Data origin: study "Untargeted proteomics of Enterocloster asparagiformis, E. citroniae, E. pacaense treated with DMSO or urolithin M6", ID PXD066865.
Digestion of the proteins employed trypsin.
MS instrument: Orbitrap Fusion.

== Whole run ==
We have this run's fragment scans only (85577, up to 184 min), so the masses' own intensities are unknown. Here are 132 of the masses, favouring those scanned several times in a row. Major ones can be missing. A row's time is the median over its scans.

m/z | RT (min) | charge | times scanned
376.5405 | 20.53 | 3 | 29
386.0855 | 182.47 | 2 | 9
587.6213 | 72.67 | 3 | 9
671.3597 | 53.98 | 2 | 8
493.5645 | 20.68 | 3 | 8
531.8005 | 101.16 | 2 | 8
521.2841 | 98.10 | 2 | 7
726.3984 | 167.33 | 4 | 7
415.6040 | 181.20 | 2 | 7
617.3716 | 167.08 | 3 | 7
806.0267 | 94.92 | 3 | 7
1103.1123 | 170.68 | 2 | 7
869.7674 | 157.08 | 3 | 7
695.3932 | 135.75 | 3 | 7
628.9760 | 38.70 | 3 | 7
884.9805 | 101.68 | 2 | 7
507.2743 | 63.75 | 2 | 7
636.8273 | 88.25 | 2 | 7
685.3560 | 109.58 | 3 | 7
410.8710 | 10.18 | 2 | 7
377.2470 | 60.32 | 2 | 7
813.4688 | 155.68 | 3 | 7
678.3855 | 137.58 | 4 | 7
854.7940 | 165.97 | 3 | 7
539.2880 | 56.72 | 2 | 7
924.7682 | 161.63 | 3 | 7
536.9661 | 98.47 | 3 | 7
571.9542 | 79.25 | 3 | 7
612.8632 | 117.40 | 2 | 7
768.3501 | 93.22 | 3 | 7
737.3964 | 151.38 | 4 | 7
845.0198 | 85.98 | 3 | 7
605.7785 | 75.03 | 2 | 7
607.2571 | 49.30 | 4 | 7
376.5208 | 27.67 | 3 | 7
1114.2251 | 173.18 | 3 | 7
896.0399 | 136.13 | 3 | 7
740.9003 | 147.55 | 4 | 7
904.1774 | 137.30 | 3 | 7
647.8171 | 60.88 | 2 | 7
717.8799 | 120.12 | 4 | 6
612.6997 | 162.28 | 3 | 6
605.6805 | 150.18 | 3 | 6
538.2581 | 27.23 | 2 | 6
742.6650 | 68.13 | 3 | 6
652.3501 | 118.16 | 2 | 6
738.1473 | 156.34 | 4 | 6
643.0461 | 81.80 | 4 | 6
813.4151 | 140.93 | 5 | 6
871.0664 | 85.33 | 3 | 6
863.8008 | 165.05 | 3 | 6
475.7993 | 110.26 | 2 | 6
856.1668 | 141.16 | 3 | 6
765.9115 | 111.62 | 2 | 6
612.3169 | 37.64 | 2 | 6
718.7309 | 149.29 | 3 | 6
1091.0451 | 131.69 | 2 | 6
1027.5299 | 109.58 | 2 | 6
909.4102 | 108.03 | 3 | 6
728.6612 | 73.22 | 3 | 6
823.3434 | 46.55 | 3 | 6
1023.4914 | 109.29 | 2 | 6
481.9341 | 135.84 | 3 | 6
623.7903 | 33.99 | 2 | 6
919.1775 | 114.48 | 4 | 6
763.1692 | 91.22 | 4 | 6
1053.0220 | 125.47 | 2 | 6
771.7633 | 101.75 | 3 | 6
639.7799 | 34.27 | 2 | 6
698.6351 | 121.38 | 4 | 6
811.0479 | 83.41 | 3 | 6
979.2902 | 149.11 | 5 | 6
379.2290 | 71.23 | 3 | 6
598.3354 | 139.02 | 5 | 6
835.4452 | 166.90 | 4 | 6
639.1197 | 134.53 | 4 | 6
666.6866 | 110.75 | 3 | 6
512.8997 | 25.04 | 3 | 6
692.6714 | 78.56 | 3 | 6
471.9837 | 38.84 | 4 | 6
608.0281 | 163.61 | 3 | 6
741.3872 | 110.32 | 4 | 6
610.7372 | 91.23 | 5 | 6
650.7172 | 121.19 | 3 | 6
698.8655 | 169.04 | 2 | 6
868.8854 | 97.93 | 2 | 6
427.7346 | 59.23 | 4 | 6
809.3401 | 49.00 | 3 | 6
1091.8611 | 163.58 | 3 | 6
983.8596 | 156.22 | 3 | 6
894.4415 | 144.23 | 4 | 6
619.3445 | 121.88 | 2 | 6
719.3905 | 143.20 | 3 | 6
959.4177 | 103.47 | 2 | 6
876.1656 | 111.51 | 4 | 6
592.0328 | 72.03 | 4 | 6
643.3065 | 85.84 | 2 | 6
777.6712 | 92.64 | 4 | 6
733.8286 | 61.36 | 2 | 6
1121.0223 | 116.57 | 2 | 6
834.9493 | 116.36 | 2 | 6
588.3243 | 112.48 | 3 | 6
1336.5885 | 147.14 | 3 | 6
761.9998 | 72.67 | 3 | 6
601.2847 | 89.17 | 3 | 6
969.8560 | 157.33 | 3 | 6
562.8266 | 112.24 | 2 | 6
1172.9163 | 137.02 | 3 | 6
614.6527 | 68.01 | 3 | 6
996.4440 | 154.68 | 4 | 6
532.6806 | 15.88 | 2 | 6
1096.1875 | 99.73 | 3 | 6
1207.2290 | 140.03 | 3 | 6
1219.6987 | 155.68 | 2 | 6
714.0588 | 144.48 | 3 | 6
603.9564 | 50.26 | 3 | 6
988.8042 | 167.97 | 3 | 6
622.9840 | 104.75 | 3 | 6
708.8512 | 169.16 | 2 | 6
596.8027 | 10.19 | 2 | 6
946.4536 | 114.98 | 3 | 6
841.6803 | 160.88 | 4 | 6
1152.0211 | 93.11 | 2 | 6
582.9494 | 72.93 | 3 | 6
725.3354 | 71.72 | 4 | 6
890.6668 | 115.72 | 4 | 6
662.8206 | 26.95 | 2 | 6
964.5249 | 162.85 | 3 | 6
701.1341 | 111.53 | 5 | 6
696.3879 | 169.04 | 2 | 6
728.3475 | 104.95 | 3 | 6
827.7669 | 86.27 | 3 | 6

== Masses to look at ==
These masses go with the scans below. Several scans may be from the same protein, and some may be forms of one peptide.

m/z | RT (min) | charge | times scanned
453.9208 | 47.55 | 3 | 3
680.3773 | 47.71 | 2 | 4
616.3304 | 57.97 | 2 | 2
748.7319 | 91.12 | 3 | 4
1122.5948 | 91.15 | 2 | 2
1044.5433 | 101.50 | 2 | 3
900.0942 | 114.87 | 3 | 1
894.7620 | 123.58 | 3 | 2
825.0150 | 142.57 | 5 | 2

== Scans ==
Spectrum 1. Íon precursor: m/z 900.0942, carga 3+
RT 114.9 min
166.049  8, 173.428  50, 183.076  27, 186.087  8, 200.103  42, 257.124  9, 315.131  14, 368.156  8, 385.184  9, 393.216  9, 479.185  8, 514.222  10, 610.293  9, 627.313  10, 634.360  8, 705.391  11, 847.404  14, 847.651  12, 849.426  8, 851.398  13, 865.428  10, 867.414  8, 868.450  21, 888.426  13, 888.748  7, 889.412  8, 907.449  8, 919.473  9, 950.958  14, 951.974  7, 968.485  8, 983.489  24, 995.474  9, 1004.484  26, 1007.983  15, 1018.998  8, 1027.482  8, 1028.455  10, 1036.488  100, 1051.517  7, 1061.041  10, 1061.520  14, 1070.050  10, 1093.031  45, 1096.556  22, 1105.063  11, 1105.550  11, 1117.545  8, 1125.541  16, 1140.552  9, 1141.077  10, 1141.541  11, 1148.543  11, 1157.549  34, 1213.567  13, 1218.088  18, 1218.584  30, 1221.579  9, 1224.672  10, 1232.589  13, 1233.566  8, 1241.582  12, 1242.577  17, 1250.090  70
Ion assignments: 183.08 [b2-NH3], 186.09 [internal-QG], 200.10 [b2], 257.12 [b3], 315.13 [internal-GQE], 368.16 [b4-NH3], 385.18 [b4], 393.22 [y3], 514.22 [b5], 610.29 [b6-NH3], 627.31 [b6], 634.36 [y5], 705.39 [y6], 868.45 [y7], 907.45 [y15++], 950.96 [y16++], 983.49 [y8], 1004.48 [y18-CH4SO++], 1007.98 [y17++], 1027.48 [y18-H2O++], 1036.49 [y18++], 1093.03 [y19++], 1096.56 [y9], 1148.54 [y20-H2O++], 1157.55 [y20++], 1218.09 [y22-CH4SO++], 1218.58 [y22-CH4SO++ iso1], 1221.58 [y21++], 1224.67 [y10], 1241.58 [y22-NH3++], 1250.09 [y22++]
Best hit: AQGQEIGNSLC[+58.0055]EADKLDYALQM[+15.9949]VK, probability 90%
Source protein: a variant or close relative of Phosphoglycerate kinase (pgk, A0AA41K8E6, Enterocloster citroniae)

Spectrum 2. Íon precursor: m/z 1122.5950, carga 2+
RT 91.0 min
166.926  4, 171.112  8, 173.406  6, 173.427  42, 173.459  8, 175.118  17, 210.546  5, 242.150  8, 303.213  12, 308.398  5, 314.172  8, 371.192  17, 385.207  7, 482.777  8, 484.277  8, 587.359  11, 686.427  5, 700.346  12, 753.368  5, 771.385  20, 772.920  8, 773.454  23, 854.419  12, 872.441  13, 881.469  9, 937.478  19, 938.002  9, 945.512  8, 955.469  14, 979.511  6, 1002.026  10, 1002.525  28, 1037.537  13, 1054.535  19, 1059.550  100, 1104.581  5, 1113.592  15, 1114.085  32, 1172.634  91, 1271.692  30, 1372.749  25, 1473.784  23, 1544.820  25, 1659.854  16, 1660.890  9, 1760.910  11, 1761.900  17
Ion assignments: 171.11 [b2], 175.12 [y1], 242.15 [b3], 303.21 [y2], 314.17 [internal-AEL], 371.19 [b4], 484.28 [b5], 587.36 [y5], 686.43 [y6], 700.35 [b7], 753.37 [b8-H2O], 771.39 [b8], 772.92 [y16++], 773.45 [y7], 854.42 [b9-H2O], 872.44 [b9], 945.51 [y9], 955.47 [b10-H2O], 1002.03 [y20++], 1002.53 [y10], 1037.54 [y21++], 1054.54 [b11-H2O], 1059.55 [y11], 1113.59 [precursor-H2O++], 1114.09 [precursor-NH3++], 1172.63 [y12], 1271.69 [y13], 1372.75 [y14], 1473.78 [y15], 1544.82 [y16], 1659.85 [y17], 1760.91 [y18], 1761.90 [y18 iso1]
Best hit: AVAELTDATTVIGGGDSVNAVKR, probability 99%
Source protein: a variant or close relative of Phosphoglycerate kinase (pgk, A0AA41K8E6, Enterocloster citroniae)

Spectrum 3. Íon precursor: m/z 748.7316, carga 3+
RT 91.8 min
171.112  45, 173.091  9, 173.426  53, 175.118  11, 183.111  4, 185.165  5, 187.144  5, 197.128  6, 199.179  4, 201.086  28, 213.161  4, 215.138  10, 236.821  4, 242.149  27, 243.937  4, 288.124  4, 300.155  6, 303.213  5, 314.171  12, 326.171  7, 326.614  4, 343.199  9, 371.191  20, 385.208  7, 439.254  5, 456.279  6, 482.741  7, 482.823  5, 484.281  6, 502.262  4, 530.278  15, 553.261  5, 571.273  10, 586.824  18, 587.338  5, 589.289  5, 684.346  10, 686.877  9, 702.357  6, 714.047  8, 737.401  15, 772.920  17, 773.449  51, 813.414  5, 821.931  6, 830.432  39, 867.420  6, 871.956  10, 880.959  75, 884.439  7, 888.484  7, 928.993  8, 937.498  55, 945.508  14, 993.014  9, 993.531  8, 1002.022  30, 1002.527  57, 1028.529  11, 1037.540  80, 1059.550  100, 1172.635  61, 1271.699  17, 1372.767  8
Same neutral mass as scan 2, at another charge. Shared peaks include scan 2's y9, y10, y11, y12, y13, y16++, y20++ and y21++.
Ion assignments: 171.11 [b2], 173.09 [internal-AT], 175.12 [y1], 185.17 [internal-VI-CO], 187.14 [internal-LT-CO], 197.13 [internal-LT-H2O], 201.09 [internal-AE], 213.16 [internal-VI], 215.14 [internal-LT], 242.15 [b3], 300.16 [internal-VAE], 303.21 [y2], 314.17 [internal-AEL], 343.20 [a4], 371.19 [b4], 530.28 [y11++], 586.82 [y12++], 686.88 [y14++], 737.40 [y15++], 772.92 [y16++], 830.43 [y17++], 871.96 [y18-H2O++], 880.96 [y18++], 888.48 [y8], 928.99 [y19-NH3++], 937.50 [y19++], 945.51 [y9], 993.01 [y20-H2O++], 1002.02 [y20++], 1002.53 [y10], 1028.53 [y21-H2O++], 1037.54 [y21++], 1059.55 [y11], 1172.64 [y12], 1271.70 [y13]
Best hit: AVAELTDATTVIGGGDSVNAVKR, probability 99%
Source protein: a variant or close relative of Phosphoglycerate kinase (pgk, A0AA41K8E6, Enterocloster citroniae)

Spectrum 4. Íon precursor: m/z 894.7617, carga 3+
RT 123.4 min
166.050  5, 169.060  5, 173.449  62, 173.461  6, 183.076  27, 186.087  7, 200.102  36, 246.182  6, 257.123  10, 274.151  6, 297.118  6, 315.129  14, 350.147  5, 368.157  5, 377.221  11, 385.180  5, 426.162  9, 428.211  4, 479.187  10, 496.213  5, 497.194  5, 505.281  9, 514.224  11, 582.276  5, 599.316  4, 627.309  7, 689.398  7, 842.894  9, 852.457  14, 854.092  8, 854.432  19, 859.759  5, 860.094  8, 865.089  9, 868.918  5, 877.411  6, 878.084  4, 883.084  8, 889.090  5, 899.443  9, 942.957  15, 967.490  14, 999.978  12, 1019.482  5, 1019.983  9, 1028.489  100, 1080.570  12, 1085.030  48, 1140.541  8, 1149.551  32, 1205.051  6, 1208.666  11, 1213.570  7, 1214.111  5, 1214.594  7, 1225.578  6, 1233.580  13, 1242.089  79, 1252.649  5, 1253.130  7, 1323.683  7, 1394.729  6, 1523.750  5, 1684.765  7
Compared with scan 1, this peptide measures about 16.00 Da lighter. Shared peaks include that scan's b2, b3, b4, b5 and b6. Shifted by that mass: that scan's y3 to 377.22, y6 to 689.40, y7 to 852.46, y8 to 967.49, y9 to 1080.57.
Ion assignments: 183.08 [b2-NH3], 186.09 [internal-QG], 200.10 [b2], 246.18 [y2], 257.12 [b3], 297.12 [internal-GQE-H2O], 315.13 [internal-GQE], 368.16 [b4-NH3], 377.22 [y3], 385.18 [b4], 428.21 [internal-GQEI], 496.21 [b5-H2O], 497.19 [b5-NH3], 505.28 [y4], 514.22 [b5], 599.32 [a6], 627.31 [b6], 689.40 [y6], 842.89 [y14++], 852.46 [y7], 889.09 [precursor-NH3+++], 899.44 [y15++], 942.96 [y16++], 967.49 [y8], 999.98 [y17++], 1019.48 [y18-H2O++], 1019.98 [y18-NH3++], 1028.49 [y18++], 1080.57 [y9], 1085.03 [y19++], 1140.54 [y20-H2O++], 1149.55 [y20++], 1205.05 [y21-NH3++], 1208.67 [y10], 1213.57 [y21++], 1233.58 [y22-NH3++], 1242.09 [y22++], 1323.68 [y11], 1394.73 [y12], 1684.77 [y14]
Best hit: AQGQEIGNSLC[+58.0055]EADKLDYALQMVK, probability 90%
Source protein: a variant or close relative of Phosphoglycerate kinase (pgk, A0AA41K8E6, Enterocloster citroniae)

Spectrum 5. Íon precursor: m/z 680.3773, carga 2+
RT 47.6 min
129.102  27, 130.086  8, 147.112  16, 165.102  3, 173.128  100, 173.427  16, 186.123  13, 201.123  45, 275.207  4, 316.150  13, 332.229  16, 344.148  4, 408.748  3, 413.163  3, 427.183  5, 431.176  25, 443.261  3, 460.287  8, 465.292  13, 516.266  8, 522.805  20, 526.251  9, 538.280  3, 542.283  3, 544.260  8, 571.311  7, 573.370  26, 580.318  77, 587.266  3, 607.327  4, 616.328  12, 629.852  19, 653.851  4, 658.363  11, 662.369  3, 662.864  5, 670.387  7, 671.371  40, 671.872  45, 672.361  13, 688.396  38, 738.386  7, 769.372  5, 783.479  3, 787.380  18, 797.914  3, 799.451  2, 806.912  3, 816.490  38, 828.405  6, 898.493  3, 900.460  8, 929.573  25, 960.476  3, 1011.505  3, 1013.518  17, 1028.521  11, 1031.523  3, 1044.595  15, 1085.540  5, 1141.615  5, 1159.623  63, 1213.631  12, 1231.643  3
Ion assignments: 129.10 [y1-H2O], 130.09 [y1-NH3], 147.11 [y1], 173.13 [a2], 186.12 [internal-GK], 201.12 [b2], 275.21 [y2], 316.15 [b3], 332.23 [y3], 408.75 [y7++], 413.16 [b4-H2O], 431.18 [b4], 443.26 [y4-NH3], 460.29 [y4], 465.29 [y8++], 516.27 [a5], 522.81 [y9++], 526.25 [b5-H2O], 544.26 [b5], 571.31 [y10-H2O++], 573.37 [y5], 580.32 [y10++], 607.33 [b11++], 629.85 [y11++], 670.39 [y6-H2O], 671.37 [precursor-H2O++], 671.87 [precursor-H2O++ iso1], 672.36 [b6], 688.40 [y6], 769.37 [b7-H2O], 787.38 [b7], 816.49 [y7], 900.46 [b8], 929.57 [y8], 1011.51 [b9-NH3], 1028.52 [b9], 1044.60 [y9], 1085.54 [b10], 1141.62 [y10-H2O], 1159.62 [y10], 1213.63 [b11]
Best hit: TVDDLKDLQGKK, probability 99%
Source protein: a variant or close relative of Phosphoglycerate kinase (pgk, A0AA41K8E6, Enterocloster citroniae)

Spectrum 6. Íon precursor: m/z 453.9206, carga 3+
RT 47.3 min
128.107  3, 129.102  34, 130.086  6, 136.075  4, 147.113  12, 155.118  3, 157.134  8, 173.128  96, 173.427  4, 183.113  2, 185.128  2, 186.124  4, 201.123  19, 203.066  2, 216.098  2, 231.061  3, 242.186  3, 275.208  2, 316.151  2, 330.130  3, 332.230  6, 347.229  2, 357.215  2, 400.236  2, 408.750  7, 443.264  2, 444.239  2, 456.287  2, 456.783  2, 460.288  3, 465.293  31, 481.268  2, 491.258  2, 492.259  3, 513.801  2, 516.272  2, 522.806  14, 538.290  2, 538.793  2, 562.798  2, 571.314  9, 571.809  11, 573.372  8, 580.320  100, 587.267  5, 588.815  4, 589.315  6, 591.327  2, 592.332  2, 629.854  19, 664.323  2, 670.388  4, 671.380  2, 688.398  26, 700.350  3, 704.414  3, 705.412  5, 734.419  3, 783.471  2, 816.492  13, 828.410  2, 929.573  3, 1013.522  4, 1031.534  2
The same neutral mass as scan 5, in a different charge state and at about the same time. Recurring here: that scan's y6, y7, y7++, y8, y8++, y9++, y10++ and y11++.
Ion assignments: 129.10 [y1-H2O], 130.09 [y1-NH3], 147.11 [y1], 173.13 [a2], 183.11 [b2-H2O], 186.12 [internal-GK], 201.12 [b2], 203.07 [internal-DD-CO], 231.06 [internal-DD], 242.19 [internal-LK], 275.21 [y2], 316.15 [b3], 330.13 [internal-VDD], 332.23 [y3], 357.22 [internal-DLK], 400.24 [y7-NH3++], 408.75 [y7++], 443.26 [y4-NH3], 456.29 [y8-H2O++], 456.78 [y8-NH3++], 460.29 [y4], 465.29 [y8++], 513.80 [y9-H2O++], 522.81 [y9++], 571.31 [y10-H2O++], 571.81 [y10-NH3++], 573.37 [y5], 580.32 [y10++], 629.85 [y11++], 670.39 [y6-H2O], 688.40 [y6], 816.49 [y7], 929.57 [y8]
Best hit: TVDDLKDLQGKK, probability 99%
Source protein: a variant or close relative of Phosphoglycerate kinase (pgk, A0AA41K8E6, Enterocloster citroniae)

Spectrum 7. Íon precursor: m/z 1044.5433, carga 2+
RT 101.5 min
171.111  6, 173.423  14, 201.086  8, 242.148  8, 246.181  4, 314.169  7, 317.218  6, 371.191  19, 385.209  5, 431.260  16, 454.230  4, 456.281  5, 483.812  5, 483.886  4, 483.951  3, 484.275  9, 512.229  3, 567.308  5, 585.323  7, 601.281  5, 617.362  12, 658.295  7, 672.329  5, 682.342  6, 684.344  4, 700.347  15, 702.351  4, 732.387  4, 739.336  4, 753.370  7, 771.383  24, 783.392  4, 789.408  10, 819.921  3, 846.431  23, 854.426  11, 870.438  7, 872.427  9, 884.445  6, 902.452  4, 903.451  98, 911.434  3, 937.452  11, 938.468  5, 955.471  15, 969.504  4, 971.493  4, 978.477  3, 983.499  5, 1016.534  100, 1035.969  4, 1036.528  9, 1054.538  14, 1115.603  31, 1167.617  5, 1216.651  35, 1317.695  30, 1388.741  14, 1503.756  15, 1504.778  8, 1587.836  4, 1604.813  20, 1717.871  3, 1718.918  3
Compared with scan 3, the neutral mass is about 156.10 Da lighter. Shared peaks include that scan's b2, b3 and b4. Moved by the same mass: scan 3's y8 to 732.39 (y7 here), y9 to 789.41 (y8 here), y10 to 846.43 (y9 here), y11 to 903.45 (y10 here), y12 to 1016.53 (y11 here).
Ion assignments: 171.11 [b2], 201.09 [internal-AE], 242.15 [b3], 246.18 [y2], 314.17 [internal-AEL], 317.22 [y3], 371.19 [b4], 431.26 [y4], 456.28 [a5], 484.28 [b5], 567.31 [b6-H2O], 585.32 [b6], 617.36 [y6], 682.34 [b7-H2O], 700.35 [b7], 732.39 [y7], 753.37 [b8-H2O], 771.38 [b8], 789.41 [y8], 846.43 [y9], 854.43 [b9-H2O], 872.43 [b9], 903.45 [y10], 955.47 [b10-H2O], 1016.53 [y11], 1054.54 [b11-H2O], 1115.60 [y12], 1167.62 [b12-H2O], 1216.65 [y13], 1317.70 [y14], 1388.74 [y15], 1503.76 [y16], 1604.81 [y17]
Best hit: AVAELTDATTVIGGGDSVNAVK, probability 99%
Source protein: a variant or close relative of Phosphoglycerate kinase (pgk, A0AA41K8E6, Enterocloster citroniae)

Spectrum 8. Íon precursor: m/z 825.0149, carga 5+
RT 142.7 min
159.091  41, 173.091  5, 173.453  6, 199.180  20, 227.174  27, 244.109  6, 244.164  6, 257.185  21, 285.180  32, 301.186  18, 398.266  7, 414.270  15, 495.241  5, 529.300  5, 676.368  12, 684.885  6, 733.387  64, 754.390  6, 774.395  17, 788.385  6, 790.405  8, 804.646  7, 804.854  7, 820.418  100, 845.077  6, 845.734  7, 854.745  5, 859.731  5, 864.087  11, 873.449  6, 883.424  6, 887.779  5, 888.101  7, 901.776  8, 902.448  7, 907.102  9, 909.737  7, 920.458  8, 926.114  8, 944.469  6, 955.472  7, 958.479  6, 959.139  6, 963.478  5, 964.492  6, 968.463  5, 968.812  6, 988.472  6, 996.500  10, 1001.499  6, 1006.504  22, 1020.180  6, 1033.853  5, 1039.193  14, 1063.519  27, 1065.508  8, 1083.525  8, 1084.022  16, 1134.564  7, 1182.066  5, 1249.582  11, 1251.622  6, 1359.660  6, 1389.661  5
Ion assignments: 159.09 [W immonium], 199.18 [a2], 227.17 [b2], 244.11 [internal-GW], 244.16 [y2], 301.19 [y3], 414.27 [y4], 495.24 [y9-NH3++], 529.30 [y5], 676.37 [y6], 733.39 [y7], 820.42 [y8], 920.46 [b24+++], 968.46 [b17-NH3++], 988.47 [y9-H2O], 996.50 [b26+++], 1006.50 [y9], 1020.18 [b27+++], 1039.19 [b28+++], 1063.52 [y10], 1134.56 [y11], 1249.58 [y12]
Best hit: LLLPVDHVEGK[Carboxymethyl]EFSNDTEHKVVDVIDAGWSGFDIGPK, probability 15%; LLLPVDHVEGKEFSNDTEHK[Carboxymethyl]VVDVIDAGWSGFDIGPK, probability 10%; something unlisted, probability 75%
Source protein: a variant or close relative of Phosphoglycerate kinase (pgk, A0AA41K8E6, Enterocloster citroniae), if the peptide is right

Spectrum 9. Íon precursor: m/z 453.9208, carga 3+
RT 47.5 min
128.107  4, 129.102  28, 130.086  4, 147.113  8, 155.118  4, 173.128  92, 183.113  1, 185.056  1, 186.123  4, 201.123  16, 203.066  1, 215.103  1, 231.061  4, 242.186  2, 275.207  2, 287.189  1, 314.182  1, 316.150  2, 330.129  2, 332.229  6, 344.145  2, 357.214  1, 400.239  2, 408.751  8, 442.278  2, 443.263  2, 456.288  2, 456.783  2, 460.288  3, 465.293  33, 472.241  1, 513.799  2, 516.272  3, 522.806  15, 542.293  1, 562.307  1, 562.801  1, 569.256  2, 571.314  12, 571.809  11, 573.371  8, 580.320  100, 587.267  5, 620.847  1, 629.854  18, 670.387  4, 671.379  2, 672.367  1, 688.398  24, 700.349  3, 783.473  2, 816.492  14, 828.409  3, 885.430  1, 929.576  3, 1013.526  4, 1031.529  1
The same neutral mass as scan 5, in a different charge state and at about the same time. Recurring here: that scan's y6, y7, y7++, y8, y8++, y9++, y10++ and y11++.
Ion assignments: 129.10 [y1-H2O], 130.09 [y1-NH3], 147.11 [y1], 173.13 [a2], 183.11 [b2-H2O], 186.12 [internal-GK], 201.12 [b2], 203.07 [internal-DD-CO], 215.10 [internal-VD], 231.06 [internal-DD], 242.19 [internal-LK], 275.21 [y2], 287.19 [y5++], 314.18 [internal-QGK], 316.15 [b3], 330.13 [internal-VDD], 332.23 [y3], 344.15 [internal-DDL], 357.21 [internal-DLK], 400.24 [y7-NH3++], 408.75 [y7++], 442.28 [y4-H2O], 443.26 [y4-NH3], 456.29 [y8-H2O++], 456.78 [y8-NH3++], 460.29 [y4], 465.29 [y8++], 472.24 [internal-DDLK], 513.80 [y9-H2O++], 522.81 [y9++], 571.31 [y10-H2O++], 571.81 [y10-NH3++], 573.37 [y5], 580.32 [y10++], 620.85 [y11-H2O++], 629.85 [y11++], 670.39 [y6-H2O], 671.38 [y6-NH3], 688.40 [y6], 816.49 [y7], 929.58 [y8]
Best hit: TVDDLKDLQGKK, probability 99%
Source protein: a variant or close relative of Phosphoglycerate kinase (pgk, A0AA41K8E6, Enterocloster citroniae)

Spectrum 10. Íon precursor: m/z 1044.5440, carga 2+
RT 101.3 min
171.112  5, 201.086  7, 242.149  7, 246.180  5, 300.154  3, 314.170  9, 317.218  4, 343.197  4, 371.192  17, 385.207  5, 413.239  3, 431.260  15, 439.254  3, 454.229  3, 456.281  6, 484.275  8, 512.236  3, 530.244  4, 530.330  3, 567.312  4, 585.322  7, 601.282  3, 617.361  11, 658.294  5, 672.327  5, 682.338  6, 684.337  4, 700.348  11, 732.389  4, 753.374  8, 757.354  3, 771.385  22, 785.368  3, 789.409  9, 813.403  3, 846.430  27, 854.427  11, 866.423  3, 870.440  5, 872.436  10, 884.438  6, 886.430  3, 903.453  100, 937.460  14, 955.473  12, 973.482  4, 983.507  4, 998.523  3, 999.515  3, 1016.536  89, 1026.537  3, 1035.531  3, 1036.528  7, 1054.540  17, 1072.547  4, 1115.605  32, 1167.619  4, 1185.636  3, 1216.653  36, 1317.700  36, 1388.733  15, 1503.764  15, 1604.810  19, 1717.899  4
The same precursor as scan 7 and at about the same time. The peaks in common include that scan's y10, y11, y12, y13, y14, y15, y16 and y17.
Ion assignments: 171.11 [b2], 201.09 [internal-AE], 242.15 [b3], 246.18 [y2], 300.15 [internal-VAE], 314.17 [internal-AEL], 317.22 [y3], 343.20 [a4], 371.19 [b4], 413.24 [internal-VAEL], 431.26 [y4], 456.28 [a5], 484.28 [b5], 530.33 [y5], 567.31 [b6-H2O], 585.32 [b6], 617.36 [y6], 682.34 [b7-H2O], 700.35 [b7], 732.39 [y7], 753.37 [b8-H2O], 771.39 [b8], 789.41 [y8], 846.43 [y9], 854.43 [b9-H2O], 872.44 [b9], 886.43 [y10-NH3], 903.45 [y10], 955.47 [b10-H2O], 973.48 [b10], 998.52 [y11-H2O], 999.52 [y11-NH3], 1016.54 [y11], 1035.53 [precursor-H2O++], 1054.54 [b11-H2O], 1072.55 [b11], 1115.61 [y12], 1167.62 [b12-H2O], 1185.64 [b12], 1216.65 [y13], 1317.70 [y14], 1388.73 [y15], 1503.76 [y16], 1604.81 [y17], 1717.90 [y18]
Best hit: AVAELTDATTVIGGGDSVNAVK, probability 99%
Source protein: a variant or close relative of Phosphoglycerate kinase (pgk, A0AA41K8E6, Enterocloster citroniae)

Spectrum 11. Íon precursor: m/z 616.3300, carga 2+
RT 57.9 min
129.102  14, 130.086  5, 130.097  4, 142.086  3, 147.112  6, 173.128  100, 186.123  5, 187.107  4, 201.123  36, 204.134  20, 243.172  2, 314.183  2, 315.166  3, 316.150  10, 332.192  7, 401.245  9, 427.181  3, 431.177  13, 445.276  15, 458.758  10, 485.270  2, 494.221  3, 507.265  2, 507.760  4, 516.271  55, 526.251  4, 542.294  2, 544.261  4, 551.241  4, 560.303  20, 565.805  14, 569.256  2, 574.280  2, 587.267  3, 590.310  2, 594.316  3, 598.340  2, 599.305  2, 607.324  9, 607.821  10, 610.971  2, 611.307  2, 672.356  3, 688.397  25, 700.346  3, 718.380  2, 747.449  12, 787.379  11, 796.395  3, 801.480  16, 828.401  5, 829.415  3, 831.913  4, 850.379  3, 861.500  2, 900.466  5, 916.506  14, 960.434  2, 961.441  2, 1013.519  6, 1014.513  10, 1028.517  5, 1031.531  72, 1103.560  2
Compared with scan 6, this peptide measures about 128.09 Da lighter. Recurring here: scan 6's b2, b3 and y1. Moved by the same mass: that scan's y3 to 204.13 (y2 here), y4 to 332.19 (y3 here), y5 to 445.28 (y4 here), y6 to 560.30 (y5 here), y7 to 688.40 (y6 here).
Ion assignments: 129.10 [y1-H2O], 130.09 [y1-NH3], 147.11 [y1], 173.13 [a2], 186.12 [y2-H2O], 187.11 [y2-NH3], 201.12 [b2], 204.13 [y2], 314.18 [y3-H2O], 315.17 [y3-NH3], 316.15 [b3], 332.19 [y3], 401.25 [y7++], 431.18 [b4], 445.28 [y4], 458.76 [y8++], 485.27 [internal-KDLQ], 507.27 [y9-H2O++], 507.76 [y9-NH3++], 516.27 [y9++], 526.25 [b5-H2O], 542.29 [y5-H2O], 544.26 [b5], 560.30 [y5], 565.81 [y10++], 607.32 [precursor-H2O++], 607.82 [precursor-NH3++], 672.36 [b6], 688.40 [y6], 787.38 [b7], 801.48 [y7], 900.47 [b8], 916.51 [y8], 1013.52 [y9-H2O], 1014.51 [y9-NH3], 1028.52 [b9], 1031.53 [y9]
Best hit: TVDDLKDLQGK, probability 99%
Source protein: a variant or close relative of Phosphoglycerate kinase (pgk, A0AA41K8E6, Enterocloster citroniae)

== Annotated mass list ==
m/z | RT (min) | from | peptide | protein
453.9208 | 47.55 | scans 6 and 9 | TVDDLKDLQGKK | a variant or close relative of pgk
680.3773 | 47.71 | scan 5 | TVDDLKDLQGKK | a variant or close relative of pgk
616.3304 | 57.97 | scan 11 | TVDDLKDLQGK | a variant or close relative of pgk
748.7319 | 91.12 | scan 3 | AVAELTDATTVIGGGDSVNAVKR | a variant or close relative of pgk
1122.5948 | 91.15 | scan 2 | AVAELTDATTVIGGGDSVNAVKR | a variant or close relative of pgk
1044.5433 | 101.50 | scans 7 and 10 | AVAELTDATTVIGGGDSVNAVK | a variant or close relative of pgk
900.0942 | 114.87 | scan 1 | AQGQEIGNSLC[+58.0055]EADKLDYALQM[+15.9949]VK | a variant or close relative of pgk
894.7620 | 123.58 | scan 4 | AQGQEIGNSLC[+58.0055]EADKLDYALQMVK | a variant or close relative of pgk
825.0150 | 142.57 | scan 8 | LLLPVDHVEGK[Carboxymethyl]EFSNDTEHKVVDVIDAGWSGFDIGPK (only a guess) | a variant or close relative of pgk, if the peptide is right

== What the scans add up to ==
- Scans 1, 2, 3, 4, 5, 6, 7, 9, 10 and 11: 5 peptides of Phosphoglycerate kinase (pgk, A0AA41K8E6, Enterocloster citroniae) or of its close relatives. Scan 8 may belong here too.